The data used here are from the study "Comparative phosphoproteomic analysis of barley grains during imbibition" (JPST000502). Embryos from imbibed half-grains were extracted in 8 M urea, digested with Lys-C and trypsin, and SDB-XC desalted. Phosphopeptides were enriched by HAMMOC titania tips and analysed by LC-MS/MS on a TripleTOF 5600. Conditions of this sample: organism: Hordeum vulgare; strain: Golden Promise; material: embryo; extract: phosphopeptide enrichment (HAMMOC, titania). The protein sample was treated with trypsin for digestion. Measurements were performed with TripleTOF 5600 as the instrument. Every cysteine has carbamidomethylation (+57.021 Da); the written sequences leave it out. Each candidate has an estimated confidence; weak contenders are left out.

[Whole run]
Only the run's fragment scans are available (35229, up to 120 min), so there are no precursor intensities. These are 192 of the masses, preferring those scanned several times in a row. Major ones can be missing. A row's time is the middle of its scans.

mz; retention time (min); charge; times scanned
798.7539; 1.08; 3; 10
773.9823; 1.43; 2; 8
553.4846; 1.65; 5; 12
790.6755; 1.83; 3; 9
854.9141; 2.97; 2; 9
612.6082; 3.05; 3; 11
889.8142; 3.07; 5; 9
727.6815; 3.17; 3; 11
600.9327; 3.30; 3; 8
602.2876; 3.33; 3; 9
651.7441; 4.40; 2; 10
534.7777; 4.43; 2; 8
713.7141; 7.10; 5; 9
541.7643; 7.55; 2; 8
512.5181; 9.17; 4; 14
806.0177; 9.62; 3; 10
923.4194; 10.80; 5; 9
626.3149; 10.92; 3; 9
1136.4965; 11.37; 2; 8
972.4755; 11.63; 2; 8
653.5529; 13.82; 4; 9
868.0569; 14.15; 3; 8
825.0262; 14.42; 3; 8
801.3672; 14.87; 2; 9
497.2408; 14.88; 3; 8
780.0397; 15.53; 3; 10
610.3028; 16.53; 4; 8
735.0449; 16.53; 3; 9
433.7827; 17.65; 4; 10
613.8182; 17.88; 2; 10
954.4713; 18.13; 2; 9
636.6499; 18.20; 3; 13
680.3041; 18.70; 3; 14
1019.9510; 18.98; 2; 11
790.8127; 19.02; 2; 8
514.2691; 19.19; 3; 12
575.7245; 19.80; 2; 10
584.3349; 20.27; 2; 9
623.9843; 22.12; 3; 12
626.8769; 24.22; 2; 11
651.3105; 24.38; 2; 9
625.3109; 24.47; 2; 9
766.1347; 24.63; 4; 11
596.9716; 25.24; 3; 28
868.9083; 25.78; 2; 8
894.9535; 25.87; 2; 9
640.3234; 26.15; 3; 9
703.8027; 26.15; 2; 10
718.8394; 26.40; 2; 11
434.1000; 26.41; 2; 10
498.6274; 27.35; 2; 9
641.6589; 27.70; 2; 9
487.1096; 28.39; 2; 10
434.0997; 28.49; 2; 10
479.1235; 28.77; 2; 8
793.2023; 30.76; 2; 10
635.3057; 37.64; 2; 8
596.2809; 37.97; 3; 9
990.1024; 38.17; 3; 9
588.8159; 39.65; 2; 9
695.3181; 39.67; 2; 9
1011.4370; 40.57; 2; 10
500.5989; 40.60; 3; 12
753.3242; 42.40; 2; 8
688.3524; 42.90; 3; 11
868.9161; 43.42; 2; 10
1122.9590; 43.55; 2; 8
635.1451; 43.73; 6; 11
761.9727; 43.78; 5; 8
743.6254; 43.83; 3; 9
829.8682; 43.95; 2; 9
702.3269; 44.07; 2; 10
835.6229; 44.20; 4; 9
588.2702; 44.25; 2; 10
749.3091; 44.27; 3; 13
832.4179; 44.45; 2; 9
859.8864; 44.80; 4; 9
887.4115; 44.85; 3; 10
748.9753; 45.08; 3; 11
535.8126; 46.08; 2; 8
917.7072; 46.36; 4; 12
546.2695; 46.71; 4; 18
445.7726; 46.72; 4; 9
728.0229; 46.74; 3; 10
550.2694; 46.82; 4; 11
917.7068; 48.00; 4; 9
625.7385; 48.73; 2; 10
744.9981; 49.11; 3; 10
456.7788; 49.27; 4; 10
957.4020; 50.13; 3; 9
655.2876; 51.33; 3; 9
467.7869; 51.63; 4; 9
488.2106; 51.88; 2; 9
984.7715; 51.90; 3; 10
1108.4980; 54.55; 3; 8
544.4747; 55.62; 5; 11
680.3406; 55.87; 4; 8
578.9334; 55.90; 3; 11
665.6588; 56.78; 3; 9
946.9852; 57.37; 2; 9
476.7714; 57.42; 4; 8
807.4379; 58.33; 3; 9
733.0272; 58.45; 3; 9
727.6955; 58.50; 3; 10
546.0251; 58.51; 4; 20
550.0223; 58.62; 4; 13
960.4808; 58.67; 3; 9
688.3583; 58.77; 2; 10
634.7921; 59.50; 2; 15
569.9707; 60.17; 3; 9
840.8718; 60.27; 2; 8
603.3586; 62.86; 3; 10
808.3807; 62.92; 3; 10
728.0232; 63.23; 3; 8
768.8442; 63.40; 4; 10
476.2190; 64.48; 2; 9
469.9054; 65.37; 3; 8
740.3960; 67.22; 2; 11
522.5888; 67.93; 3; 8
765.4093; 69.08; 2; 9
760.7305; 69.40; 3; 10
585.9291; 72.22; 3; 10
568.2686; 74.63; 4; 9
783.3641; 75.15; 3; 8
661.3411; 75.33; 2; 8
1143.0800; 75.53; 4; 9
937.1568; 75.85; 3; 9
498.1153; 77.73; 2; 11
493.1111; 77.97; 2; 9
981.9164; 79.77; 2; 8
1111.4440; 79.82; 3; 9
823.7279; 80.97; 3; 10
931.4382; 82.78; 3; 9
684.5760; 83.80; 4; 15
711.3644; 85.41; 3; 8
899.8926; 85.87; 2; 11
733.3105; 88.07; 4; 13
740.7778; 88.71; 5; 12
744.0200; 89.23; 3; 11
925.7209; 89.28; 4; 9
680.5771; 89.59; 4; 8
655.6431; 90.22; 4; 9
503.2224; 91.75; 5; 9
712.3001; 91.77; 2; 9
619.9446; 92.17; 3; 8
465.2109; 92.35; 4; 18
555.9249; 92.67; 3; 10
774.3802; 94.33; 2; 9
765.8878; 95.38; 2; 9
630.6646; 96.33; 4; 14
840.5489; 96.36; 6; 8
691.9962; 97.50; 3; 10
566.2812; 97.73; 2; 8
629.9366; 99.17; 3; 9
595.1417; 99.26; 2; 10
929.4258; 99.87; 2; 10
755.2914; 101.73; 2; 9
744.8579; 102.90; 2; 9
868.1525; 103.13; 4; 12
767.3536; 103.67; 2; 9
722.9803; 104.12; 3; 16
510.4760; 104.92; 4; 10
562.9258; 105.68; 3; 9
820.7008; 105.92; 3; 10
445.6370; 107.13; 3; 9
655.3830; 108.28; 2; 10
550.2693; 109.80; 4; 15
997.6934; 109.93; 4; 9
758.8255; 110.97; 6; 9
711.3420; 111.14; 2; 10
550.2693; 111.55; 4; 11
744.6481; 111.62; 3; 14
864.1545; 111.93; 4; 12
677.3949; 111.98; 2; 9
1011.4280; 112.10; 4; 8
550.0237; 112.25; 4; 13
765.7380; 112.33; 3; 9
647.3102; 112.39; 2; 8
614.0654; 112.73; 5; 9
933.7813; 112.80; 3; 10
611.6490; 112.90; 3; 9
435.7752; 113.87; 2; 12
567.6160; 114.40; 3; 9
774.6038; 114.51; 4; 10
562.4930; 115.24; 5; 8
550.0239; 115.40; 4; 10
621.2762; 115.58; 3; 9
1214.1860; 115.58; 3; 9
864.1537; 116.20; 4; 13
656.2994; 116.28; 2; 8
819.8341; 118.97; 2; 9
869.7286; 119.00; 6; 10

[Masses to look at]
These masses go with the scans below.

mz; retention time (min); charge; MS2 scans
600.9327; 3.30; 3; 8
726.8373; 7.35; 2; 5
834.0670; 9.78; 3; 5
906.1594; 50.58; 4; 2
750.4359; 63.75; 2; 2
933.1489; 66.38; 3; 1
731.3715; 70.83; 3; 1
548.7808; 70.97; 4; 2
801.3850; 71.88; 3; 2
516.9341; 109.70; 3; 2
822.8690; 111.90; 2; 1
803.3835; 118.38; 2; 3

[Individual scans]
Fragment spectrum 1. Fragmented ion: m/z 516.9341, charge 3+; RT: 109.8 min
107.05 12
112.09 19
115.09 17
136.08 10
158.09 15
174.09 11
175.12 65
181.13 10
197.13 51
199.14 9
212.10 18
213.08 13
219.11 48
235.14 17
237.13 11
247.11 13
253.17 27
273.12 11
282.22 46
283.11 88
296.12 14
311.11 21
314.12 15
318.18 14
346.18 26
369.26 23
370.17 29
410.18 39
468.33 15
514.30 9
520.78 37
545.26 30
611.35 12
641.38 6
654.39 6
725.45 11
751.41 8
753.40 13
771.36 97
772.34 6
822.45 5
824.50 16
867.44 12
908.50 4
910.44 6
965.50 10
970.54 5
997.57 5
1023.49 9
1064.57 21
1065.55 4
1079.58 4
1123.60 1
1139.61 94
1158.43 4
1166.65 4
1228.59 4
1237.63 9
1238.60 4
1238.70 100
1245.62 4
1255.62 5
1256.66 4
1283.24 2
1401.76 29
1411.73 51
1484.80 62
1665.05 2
What it could be:
- M(+15.99)YVVLRPESAPDR, probability 99%
Fragment ions:
imm(R-NH3)	112.09
imm(Y)	136.08
y1-NH3	158.09
y1	175.12
y2-NH3	273.12
a2	283.11
b2	311.11
b3-CH4SO	346.18
internal-VLR	369.26
y3-NH3	370.17
b3	410.18
y9^2	520.78
y5	545.26
y7	771.36
y8-NH3	910.44
y10	1139.61
y11	1238.70
y12	1401.76

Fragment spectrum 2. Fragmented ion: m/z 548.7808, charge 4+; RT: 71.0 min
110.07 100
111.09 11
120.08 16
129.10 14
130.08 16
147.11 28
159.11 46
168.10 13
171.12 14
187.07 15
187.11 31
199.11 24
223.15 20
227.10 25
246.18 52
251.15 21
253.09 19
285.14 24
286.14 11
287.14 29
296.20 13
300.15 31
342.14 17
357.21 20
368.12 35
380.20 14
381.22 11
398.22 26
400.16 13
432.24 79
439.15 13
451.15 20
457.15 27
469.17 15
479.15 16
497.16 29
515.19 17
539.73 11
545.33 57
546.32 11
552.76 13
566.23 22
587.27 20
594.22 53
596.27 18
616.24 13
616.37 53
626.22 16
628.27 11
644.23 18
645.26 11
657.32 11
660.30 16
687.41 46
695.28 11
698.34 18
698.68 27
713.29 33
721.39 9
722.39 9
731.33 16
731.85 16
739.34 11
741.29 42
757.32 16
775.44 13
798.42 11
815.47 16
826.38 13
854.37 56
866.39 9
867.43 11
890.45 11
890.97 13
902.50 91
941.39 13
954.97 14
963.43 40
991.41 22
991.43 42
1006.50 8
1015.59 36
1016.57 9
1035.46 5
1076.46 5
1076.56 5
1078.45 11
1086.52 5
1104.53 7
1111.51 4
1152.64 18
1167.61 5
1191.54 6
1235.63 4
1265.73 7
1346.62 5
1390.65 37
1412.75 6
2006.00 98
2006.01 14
What it could be:
- VSPEDDHFLHLSQAALGEVK, probability 99%
Fragment ions:
imm(H)	110.07
imm(F)	120.08
y1-H2O	129.10
y1-NH3	130.08
y1	147.11
a2	159.11
b2	187.11
y2	246.18
internal-SQA	287.14
internal-LGE	300.15
y3-H2O	357.21
internal-DDH	368.12
internal-HFL	398.22
y4	432.24
internal-EDDH	497.16
y5	545.33
internal-PEDDH	594.22
y6	616.37
y7	687.41
y19^3	698.34
internal-PEDDHF	741.29
y14^2	775.44
y8	815.47
y16^2	890.45
y9	902.50
y17^2	954.97
y10	1015.59
y11	1152.64
y12	1265.73
y18	2006.00

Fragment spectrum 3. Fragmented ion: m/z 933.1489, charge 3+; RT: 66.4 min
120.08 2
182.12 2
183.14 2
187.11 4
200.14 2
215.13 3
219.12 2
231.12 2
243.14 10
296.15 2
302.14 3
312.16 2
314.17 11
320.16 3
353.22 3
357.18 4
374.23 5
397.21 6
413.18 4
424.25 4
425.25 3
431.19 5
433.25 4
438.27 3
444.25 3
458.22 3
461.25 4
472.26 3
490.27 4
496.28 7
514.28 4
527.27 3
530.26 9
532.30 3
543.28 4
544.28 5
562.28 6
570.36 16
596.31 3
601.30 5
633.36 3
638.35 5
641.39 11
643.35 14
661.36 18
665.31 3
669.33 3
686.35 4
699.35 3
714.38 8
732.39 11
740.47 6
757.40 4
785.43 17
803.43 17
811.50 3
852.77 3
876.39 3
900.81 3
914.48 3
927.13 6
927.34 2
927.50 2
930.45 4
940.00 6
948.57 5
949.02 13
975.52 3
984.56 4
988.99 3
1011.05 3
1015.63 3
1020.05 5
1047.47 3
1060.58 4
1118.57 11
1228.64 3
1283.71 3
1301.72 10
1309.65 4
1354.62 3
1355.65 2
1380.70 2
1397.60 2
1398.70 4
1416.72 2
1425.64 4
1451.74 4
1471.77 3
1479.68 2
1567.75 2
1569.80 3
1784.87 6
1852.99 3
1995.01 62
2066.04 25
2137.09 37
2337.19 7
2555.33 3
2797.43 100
What it could be:
- IEAFTVAAPISQTS(+79.97)PQQHAVAPVGVAK, probability 85%
- IEAFTVAAPISQT(+79.97)SPQQHAVAPVGVAK, probability 10%
Fragment ions for the first candidate:
imm(F)	120.08
b2	243.14
b3	314.17
internal-AAPI	353.22
y4	374.23
a4	433.25
b4	461.25
b5-H2O	544.28
b5	562.28
y6	570.36
a6	633.36
y7	641.39
b6-H2O	643.35
b6	661.36
b7-H2O	714.38
b7	732.39
y8	740.47
b8-H2O	785.43
b8	803.43
y9	811.50
p-H2O^3	927.13
y10	948.57
y19-H3PO4^2	949.02
y20-H3PO4^2	984.56
y19-H2O^2	988.99
y21-H3PO4^2	1020.05
y22^2	1118.57
b12	1228.64
y13	1301.72
b14-H3PO4	1398.70
y15-H3PO4	1471.77
b14-NH3	1479.68
y15	1569.80
y17	1784.87
y19	1995.01
y20	2066.04
y21	2137.09
y23	2337.19
y25	2555.33
p	2797.43

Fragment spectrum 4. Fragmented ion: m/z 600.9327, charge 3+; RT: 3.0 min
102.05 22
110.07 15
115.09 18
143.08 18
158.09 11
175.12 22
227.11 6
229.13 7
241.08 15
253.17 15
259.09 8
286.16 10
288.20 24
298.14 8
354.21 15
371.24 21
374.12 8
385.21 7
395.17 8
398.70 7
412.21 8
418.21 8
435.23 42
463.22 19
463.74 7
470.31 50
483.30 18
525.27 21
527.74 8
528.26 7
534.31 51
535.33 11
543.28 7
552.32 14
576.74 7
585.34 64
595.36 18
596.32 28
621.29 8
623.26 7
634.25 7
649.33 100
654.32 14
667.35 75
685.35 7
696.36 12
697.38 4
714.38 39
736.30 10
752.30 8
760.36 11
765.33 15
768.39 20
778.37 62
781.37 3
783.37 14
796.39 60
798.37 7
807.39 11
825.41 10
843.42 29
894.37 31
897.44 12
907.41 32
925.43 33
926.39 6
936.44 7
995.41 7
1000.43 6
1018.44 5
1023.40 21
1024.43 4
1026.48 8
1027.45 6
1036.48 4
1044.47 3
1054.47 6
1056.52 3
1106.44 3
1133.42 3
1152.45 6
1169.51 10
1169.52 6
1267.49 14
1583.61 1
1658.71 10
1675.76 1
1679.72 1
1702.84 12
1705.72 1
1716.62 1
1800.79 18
What it could be:
- AALRAS(+79.97)DEEEDVM(+15.99)LR, probability 99%
Fragment ions:
imm(E)	102.05
a2	115.09
b2	143.08
y1-NH3	158.09
y1	175.12
y2	288.20
y3-CH4SO	371.24
internal-DEE	374.12
b8-H3PO4^2	398.70
y3-NH3	418.21
y3	435.23
b9-H3PO4^2	463.22
y4-CH4SO	470.31
b5	483.30
b10-H3PO4^2	527.74
y4	534.31
b6-H3PO4	552.32
b10^2	576.74
y5-CH4SO	585.34
b11^2	634.25
y5	649.33
b7-H3PO4	667.35
y6-CH4SO	714.38
y6-H2O	760.36
b7	765.33
y6	778.37
b8-H3PO4	796.39
y7-CH4SO	843.42
b8	894.37
y7	907.41
b9-H3PO4	925.43
a9	995.41
y8-H2O	1018.44
b9	1023.40
b10-H3PO4	1054.47
b10	1152.45
b11-H3PO4	1169.51
b11	1267.49
y13	1658.71
p	1800.79

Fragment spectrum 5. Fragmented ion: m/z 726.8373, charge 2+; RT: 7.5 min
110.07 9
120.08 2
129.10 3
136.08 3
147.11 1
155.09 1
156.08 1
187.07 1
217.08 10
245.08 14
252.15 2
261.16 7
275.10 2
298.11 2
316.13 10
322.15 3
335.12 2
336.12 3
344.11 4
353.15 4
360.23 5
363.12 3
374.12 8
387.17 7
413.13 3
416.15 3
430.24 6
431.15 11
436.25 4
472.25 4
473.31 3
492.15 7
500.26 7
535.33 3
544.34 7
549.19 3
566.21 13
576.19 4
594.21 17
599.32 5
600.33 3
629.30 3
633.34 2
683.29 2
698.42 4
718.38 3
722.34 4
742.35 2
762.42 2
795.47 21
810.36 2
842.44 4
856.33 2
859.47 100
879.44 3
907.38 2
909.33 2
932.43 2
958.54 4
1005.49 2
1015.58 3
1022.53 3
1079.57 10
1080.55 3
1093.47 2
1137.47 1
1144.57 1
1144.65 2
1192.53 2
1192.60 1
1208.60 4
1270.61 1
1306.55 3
What it could be:
- DEEGYPAM(+15.99)ALVNK, probability 99%
Fragment ions:
imm(Y)	136.08
y1	147.11
internal-EG	187.07
a2	217.08
b2	245.08
y2	261.16
y3	360.23
b3	374.12
b4-H2O	413.13
y8^2	430.24
b4	431.15
y4	473.31
internal-PAM(+15.99)AL	500.26
y5	544.34
a5	566.21
b5-H2O	576.19
b5	594.21
y7-CH4SO	698.42
y7	762.42
y8-CH4SO	795.47
y8-NH3	842.44
y8	859.47
b8	909.33
y9-CH4SO	958.54
y9-NH3	1005.49
y9	1022.53
y10	1079.57
b10	1093.47
b11	1192.53
y11	1208.60
b12	1306.55

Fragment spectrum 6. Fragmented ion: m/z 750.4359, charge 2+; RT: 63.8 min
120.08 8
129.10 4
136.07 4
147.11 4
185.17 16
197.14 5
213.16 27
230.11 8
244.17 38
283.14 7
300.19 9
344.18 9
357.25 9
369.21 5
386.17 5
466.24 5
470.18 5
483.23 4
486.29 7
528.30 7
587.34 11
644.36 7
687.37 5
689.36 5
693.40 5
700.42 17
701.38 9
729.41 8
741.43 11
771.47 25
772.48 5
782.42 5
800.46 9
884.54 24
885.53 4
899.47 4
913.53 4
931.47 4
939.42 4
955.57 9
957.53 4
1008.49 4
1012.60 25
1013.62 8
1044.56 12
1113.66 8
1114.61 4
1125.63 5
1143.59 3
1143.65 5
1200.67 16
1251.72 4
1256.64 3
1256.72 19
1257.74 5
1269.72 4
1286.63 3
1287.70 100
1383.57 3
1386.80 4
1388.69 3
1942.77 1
What it could be:
- IVSSTGALALTEIPK, probability 99%
Fragment ions:
y1-H2O	129.10
a2	185.17
b2	213.16
y2	244.17
b3	300.19
internal-LTE	344.18
y3	357.25
b4-H2O	369.21
y4	486.29
y5	587.34
y13^2	644.36
y6	700.42
b8	729.41
p-H2O^2	741.43
y7	771.47
b9	800.46
y8	884.54
a10	885.53
b10	913.53
y9	955.57
y10	1012.60
y11	1113.66
b12-H2O	1125.63
y12	1200.67
b13	1256.72
y13-H2O	1269.72
y13	1287.70
y14	1386.80

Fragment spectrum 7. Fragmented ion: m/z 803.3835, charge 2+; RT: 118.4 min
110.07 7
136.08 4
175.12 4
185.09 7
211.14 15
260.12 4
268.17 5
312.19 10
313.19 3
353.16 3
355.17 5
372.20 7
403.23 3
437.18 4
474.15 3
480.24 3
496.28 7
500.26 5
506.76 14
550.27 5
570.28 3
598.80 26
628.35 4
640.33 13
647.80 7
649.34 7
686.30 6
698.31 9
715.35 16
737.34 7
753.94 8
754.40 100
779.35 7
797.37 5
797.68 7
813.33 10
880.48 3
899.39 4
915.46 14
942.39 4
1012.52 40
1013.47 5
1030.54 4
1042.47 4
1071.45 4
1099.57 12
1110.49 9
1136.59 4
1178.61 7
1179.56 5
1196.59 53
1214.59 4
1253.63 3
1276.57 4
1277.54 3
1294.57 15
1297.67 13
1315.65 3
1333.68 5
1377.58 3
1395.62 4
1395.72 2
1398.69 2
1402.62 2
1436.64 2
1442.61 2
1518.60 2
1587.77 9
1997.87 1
What it could be:
- LPTPSPSLSQQQS(+79.97)R, probability 98%
Fragment ions:
y1	175.12
b2	211.14
b3	312.19
y3-H3PO4	372.20
internal-PTPSP	480.24
b5	496.28
y4-H3PO4	500.26
y9-H3PO4^2	506.76
y10-H3PO4^2	550.27
y11-H3PO4^2	598.80
y11^2	647.80
y12^2	698.31
y6-H3PO4	715.35
p-H3PO4^2	754.40
y6	813.33
b9	880.48
y8-H3PO4	915.46
y9-H3PO4	1012.52
y9	1110.49
b11	1136.59
y11-H3PO4	1196.59
y11-H2O	1276.57
y11-NH3	1277.54
y11	1294.57
b13-H3PO4	1333.68
y12	1395.62

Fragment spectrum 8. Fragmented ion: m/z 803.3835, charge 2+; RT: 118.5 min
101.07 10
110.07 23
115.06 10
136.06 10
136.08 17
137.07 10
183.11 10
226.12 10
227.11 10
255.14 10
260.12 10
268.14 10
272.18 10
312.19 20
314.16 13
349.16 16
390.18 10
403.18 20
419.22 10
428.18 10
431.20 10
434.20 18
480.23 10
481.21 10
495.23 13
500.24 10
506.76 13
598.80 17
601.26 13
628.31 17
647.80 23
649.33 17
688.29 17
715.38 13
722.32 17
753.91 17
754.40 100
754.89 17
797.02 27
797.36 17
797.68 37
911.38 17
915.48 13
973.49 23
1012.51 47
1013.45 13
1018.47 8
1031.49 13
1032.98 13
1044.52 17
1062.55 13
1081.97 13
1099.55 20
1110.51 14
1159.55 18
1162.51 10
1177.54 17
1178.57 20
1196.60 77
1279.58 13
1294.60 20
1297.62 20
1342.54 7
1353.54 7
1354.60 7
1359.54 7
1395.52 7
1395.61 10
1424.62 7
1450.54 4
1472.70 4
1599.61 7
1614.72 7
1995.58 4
Same precursor as scan 7 and at about the same time. The peaks in common include scan 7's b3, y9, y11, y11^2 and y12.
What it could be:
- LPTPSPSLSQQQS(+79.97)R, probability 65%
- LPTPSPSLS(+79.97)QQQSR, probability 15%
- LPTPSPS(+79.97)LSQQQSR, probability 5%
Fragment ions for the first candidate:
imm(Q)	101.07
b3	312.19
y9-H3PO4^2	506.76
y11-H3PO4^2	598.80
y5-H3PO4	628.31
y11^2	647.80
y12-H3PO4^2	649.33
p-H3PO4^2	754.40
y8-H3PO4	915.48
y9-H3PO4	1012.51
y8	1013.45
y10-H3PO4	1099.55
y9	1110.51
y11-H3PO4	1196.60
y11	1294.60
y12	1395.61

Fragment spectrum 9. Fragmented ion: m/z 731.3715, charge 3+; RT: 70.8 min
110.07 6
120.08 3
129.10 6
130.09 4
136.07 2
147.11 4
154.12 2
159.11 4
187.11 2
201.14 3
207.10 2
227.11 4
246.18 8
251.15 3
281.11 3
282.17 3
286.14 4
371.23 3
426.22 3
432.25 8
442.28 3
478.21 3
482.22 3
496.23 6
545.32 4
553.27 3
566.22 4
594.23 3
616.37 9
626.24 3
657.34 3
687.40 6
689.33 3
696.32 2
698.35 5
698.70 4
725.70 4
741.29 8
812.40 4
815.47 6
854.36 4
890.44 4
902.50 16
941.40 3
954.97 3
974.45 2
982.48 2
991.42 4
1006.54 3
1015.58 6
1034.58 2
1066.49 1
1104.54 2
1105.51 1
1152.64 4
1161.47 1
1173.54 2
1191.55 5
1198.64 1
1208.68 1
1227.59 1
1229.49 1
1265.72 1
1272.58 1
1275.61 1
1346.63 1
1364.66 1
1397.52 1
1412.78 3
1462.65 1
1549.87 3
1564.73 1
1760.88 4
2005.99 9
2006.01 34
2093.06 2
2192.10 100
The same neutral mass as scan 2, at another charge and at about the same time. The peaks in common include that scan's y9, y10, y11, y12, y16^2, y17^2, y18 and y19^3.
What it could be:
- VSPEDDHFLHLSQAALGEVK, probability 99%
Fragment ions:
imm(H)	110.07
imm(F)	120.08
y1-NH3	130.09
y1	147.11
b2	187.11
y2	246.18
internal-GEV	286.14
y4	432.25
y6	616.37
y7	687.40
b12^2	689.33
y19^3	698.35
p-NH3^3	725.70
internal-PEDDHF	741.29
y8	815.47
y16^2	890.44
y9	902.50
y17^2	954.97
y10	1015.58
y11	1152.64
y12	1265.72
b11-H2O	1272.58
y13	1412.78
y14	1549.87
b16	1760.88
y18	2006.01
y19	2093.06
p	2192.10

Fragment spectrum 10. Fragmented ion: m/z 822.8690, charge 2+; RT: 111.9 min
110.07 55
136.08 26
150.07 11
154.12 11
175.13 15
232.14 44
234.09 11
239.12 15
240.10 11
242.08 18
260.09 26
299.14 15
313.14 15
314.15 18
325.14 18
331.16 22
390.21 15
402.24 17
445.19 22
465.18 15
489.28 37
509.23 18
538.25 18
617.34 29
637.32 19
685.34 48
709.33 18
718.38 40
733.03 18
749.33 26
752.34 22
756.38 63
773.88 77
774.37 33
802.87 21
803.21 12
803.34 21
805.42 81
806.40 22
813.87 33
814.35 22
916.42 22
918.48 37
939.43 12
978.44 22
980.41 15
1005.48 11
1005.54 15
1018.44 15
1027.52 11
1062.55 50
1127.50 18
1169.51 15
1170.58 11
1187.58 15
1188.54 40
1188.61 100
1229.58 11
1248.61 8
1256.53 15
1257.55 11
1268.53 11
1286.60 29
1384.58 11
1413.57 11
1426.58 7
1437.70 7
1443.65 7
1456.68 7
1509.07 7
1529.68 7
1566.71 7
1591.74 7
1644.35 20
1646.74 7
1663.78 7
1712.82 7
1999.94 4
What it could be:
- GSDVGS(+79.97)GSLSTQSGLGR, probability 99%
Fragment ions:
y2	232.14
b3-H2O	242.08
b3	260.09
y4	402.24
y5	489.28
y6	617.34
y7	718.38
p-H3PO4^2	773.88
y8	805.42
p-H2O^2	813.87
p-NH3^2	814.35
y10	1005.54
y11	1062.55
y13-H3PO4	1188.61
y13	1286.60
b15	1413.57

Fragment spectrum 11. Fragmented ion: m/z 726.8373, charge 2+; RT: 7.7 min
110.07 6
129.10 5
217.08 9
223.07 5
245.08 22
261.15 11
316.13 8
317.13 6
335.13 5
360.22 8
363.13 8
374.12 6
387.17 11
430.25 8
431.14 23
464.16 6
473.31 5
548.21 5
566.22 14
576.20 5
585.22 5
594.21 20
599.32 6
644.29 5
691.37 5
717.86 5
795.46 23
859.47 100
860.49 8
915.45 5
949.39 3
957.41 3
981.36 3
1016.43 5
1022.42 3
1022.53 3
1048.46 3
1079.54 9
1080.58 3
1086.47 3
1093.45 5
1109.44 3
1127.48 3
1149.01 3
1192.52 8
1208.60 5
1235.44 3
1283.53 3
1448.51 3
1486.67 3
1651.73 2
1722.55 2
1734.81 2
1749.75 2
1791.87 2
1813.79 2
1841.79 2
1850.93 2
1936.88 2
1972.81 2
The same precursor as scan 5 and at about the same time. Shared peaks include scan 5's b5, b11, y2, y4, y8, y8^2, y9 and y11.
What it could be:
- DEEGYPAM(+15.99)ALVNK, probability 99%
Fragment ions:
y1-H2O	129.10
a2	217.08
b2	245.08
y2	261.15
internal-PAM(+15.99)	316.13
y3	360.22
b3	374.12
internal-PAM(+15.99)A	387.17
y8^2	430.25
b4	431.14
y4	473.31
b5-H2O	576.20
b5	594.21
internal-PAM(+15.99)ALV	599.32
y6	691.37
y8	859.47
y9	1022.53
y10	1079.54
b10	1093.45
b11	1192.52
y11	1208.60

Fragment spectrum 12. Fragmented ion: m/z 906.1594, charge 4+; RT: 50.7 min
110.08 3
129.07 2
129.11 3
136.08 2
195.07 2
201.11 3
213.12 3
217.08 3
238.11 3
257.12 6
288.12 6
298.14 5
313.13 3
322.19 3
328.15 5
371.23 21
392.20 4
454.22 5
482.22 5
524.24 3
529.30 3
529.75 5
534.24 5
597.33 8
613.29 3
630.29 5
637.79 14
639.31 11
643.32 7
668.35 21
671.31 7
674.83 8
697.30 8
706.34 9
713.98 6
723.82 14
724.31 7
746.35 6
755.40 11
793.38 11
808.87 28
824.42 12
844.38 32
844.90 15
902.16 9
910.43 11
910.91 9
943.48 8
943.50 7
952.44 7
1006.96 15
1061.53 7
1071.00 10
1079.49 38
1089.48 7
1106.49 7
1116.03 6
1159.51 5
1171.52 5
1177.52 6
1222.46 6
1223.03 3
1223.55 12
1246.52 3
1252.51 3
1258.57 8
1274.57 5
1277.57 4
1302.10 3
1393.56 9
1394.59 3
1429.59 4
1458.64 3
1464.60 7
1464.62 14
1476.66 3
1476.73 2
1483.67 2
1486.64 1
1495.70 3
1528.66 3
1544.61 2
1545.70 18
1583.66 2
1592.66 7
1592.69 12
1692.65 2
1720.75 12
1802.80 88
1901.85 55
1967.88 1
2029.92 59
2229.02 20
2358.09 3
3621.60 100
What it could be:
- KIEPEASS(+79.97)PSASEAQQVDAAVGDTDDNRYTSFR, probability 95%
Fragment ions:
imm(Y)	136.08
internal-PEA	298.14
y2	322.19
b3	371.23
y3-NH3	392.20
y8^2	529.75
b5	597.33
y10^2	637.79
b6	668.35
b13^2	697.30
y12^2	723.82
b14-NH3^2	724.31
b7	755.40
y14^2	808.87
b8-H3PO4	824.42
y15^2	844.38
b17^2	910.43
y7	943.48
y18-NH3^2	1006.96
y19-NH3^2	1071.00
y19^2	1079.49
b10	1106.49
b11-H2O	1159.51
b11	1177.52
y22^2	1223.03
b12-H2O	1246.52
y23^2	1258.57
y10	1274.57
y24^2	1302.10
b13	1393.56
y12-NH3	1429.59
b14	1464.62
y13-NH3	1528.66
y13	1545.70
b15	1592.69
b16	1720.75
y16	1802.80
y17	1901.85
y18	2029.92
y20	2229.02
y21	2358.09
p	3621.60

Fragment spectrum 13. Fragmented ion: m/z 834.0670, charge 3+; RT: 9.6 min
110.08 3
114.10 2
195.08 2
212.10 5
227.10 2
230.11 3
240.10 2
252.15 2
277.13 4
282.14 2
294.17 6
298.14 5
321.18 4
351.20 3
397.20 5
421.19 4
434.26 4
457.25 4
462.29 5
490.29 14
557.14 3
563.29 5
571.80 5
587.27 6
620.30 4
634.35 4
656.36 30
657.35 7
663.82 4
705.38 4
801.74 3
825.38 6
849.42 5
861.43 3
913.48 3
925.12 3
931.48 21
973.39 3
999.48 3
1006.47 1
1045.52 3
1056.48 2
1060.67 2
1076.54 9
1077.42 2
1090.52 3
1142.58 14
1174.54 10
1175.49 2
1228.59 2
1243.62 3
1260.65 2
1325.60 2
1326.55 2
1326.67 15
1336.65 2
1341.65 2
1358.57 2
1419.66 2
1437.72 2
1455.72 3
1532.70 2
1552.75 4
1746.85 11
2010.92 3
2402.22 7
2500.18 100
What it could be:
- HRPVPS(+79.97)PPPEPSPNPEAAELSSK, probability 99%
Fragment ions:
b2	294.17
y3	321.18
y4	434.26
b4	490.29
y5	563.29
y11^2	571.80
b6-H3PO4	656.36
y13^2	663.82
y7	705.38
b15-NH3^2	825.38
b16-H3PO4^2	849.42
y9-H2O	913.48
y9	931.48
y10	1045.52
b10-H3PO4	1076.54
b20^2	1090.52
y11	1142.58
b10	1174.54
b12-H3PO4	1260.65
y13	1326.67
y14	1455.72
y15	1552.75
y17	1746.85
y19	2010.92
p	2500.18

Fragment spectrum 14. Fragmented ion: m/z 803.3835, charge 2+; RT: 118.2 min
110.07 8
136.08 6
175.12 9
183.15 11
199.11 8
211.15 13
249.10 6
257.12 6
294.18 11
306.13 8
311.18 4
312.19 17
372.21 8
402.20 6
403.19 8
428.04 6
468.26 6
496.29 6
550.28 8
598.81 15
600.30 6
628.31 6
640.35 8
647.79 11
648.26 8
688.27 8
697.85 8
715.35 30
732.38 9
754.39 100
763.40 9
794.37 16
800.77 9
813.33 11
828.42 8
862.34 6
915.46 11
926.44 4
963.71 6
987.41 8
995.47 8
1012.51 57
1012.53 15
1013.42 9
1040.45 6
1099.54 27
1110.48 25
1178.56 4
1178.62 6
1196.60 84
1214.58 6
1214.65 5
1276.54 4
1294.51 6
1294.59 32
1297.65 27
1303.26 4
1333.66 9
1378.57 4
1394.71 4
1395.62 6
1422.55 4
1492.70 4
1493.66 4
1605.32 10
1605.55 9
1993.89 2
Same precursor as scan 7 and at about the same time. Recurring here: that scan's b2, b3, y1, y6, y9, y11, y11^2 and y12.
What it could be:
- LPTPSPSLSQQQS(+79.97)R, probability 95%
- LPTPSPSLS(+79.97)QQQSR, probability 5%
Fragment ions for the first candidate:
y1	175.12
a2	183.15
b2	211.15
b3-H2O	294.18
b3	312.19
y10-H3PO4^2	550.28
y11-H3PO4^2	598.81
y5-H3PO4	628.31
y11^2	647.79
y13-H3PO4^2	697.85
y6-H3PO4	715.35
p-H3PO4^2	754.39
p-H2O^2	794.37
y6	813.33
y7-H3PO4	828.42
y8-H3PO4	915.46
y9-H3PO4	1012.51
y10-H3PO4	1099.54
y9	1110.48
y11-H3PO4	1196.60
y11-H2O	1276.54
y11	1294.59
y12-H3PO4	1297.65
b13-H3PO4	1333.66
y13-H3PO4	1394.71
y12	1395.62
y13	1492.70

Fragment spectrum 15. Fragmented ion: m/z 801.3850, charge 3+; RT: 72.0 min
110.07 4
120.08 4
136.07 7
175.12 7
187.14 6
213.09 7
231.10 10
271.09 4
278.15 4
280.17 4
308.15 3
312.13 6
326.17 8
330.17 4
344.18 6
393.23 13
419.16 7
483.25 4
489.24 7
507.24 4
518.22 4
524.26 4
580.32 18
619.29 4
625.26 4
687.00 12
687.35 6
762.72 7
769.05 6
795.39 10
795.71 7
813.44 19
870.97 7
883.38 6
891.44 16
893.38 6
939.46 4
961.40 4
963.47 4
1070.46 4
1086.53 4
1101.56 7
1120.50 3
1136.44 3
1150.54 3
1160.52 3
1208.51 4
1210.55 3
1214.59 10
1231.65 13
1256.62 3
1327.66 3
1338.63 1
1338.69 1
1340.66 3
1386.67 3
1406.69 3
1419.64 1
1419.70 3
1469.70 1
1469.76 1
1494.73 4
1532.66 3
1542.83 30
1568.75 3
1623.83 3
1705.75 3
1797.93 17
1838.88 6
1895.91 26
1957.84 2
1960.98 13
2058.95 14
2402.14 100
What it could be:
- ETLYGDT(+79.97)PTIIARPNATDAFR, probability 95%
Fragment ions:
imm(F)	120.08
y1	175.12
b2-H2O	213.09
b2	231.10
b3-H2O	326.17
b3	344.18
y3	393.23
b4-H2O	489.24
b4	507.24
y9^2	524.26
p-H2O^3	795.39
p-NH3^3	795.71
y15-H3PO4^2	813.44
y8	891.44
y17-H2O^2	939.46
y19^2	1086.53
y10-NH3	1101.56
y11	1231.65
y14	1542.83
y17-H3PO4	1797.93
y16	1838.88
y17	1895.91
y18-H3PO4	1960.98
y18	2058.95
p	2402.14

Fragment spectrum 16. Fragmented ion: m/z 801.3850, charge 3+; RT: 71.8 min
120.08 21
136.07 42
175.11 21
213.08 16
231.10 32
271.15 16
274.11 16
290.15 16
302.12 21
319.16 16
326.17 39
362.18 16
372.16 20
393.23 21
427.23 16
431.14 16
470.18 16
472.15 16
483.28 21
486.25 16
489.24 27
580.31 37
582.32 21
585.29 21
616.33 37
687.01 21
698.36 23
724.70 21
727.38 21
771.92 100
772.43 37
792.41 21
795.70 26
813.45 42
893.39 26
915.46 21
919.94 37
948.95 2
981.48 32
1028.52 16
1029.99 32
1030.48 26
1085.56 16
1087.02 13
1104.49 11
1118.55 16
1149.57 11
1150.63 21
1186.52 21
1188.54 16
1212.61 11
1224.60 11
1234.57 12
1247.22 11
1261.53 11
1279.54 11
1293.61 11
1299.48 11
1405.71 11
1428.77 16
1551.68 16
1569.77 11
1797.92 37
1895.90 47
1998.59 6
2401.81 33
Same precursor as scan 15 and at about the same time. Recurring here: scan 15's b2, y3 and y17.
What it could be:
- ETLYGDT(+79.97)PTIIARPNATDAFR, probability 90%
Fragment ions:
imm(F)	120.08
imm(Y)	136.07
b2-H2O	213.08
b2	231.10
b3-H2O	326.17
y3	393.23
y11^2	616.33
y14^2	771.92
p-NH3^3	795.70
y15-H3PO4^2	813.45
y16^2	919.94
y18^2	1029.99
y10	1118.55
y13-NH3	1428.77
y17-H3PO4	1797.92
y17	1895.90

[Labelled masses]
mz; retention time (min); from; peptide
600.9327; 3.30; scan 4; AALRAS(+79.97)DEEEDVM(+15.99)LR
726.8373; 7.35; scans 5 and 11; DEEGYPAM(+15.99)ALVNK
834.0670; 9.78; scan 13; HRPVPS(+79.97)PPPEPSPNPEAAELSSK
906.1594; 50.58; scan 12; KIEPEASS(+79.97)PSASEAQQVDAAVGDTDDNRYTSFR
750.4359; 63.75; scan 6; IVSSTGALALTEIPK
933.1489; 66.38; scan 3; IEAFTVAAPISQTS(+79.97)PQQHAVAPVGVAK (site uncertain)
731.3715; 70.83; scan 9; VSPEDDHFLHLSQAALGEVK
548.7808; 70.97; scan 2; VSPEDDHFLHLSQAALGEVK
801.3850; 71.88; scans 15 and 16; ETLYGDT(+79.97)PTIIARPNATDAFR
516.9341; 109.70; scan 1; M(+15.99)YVVLRPESAPDR
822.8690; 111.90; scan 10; GSDVGS(+79.97)GSLSTQSGLGR
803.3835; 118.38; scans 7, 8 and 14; LPTPSPSLSQQQS(+79.97)R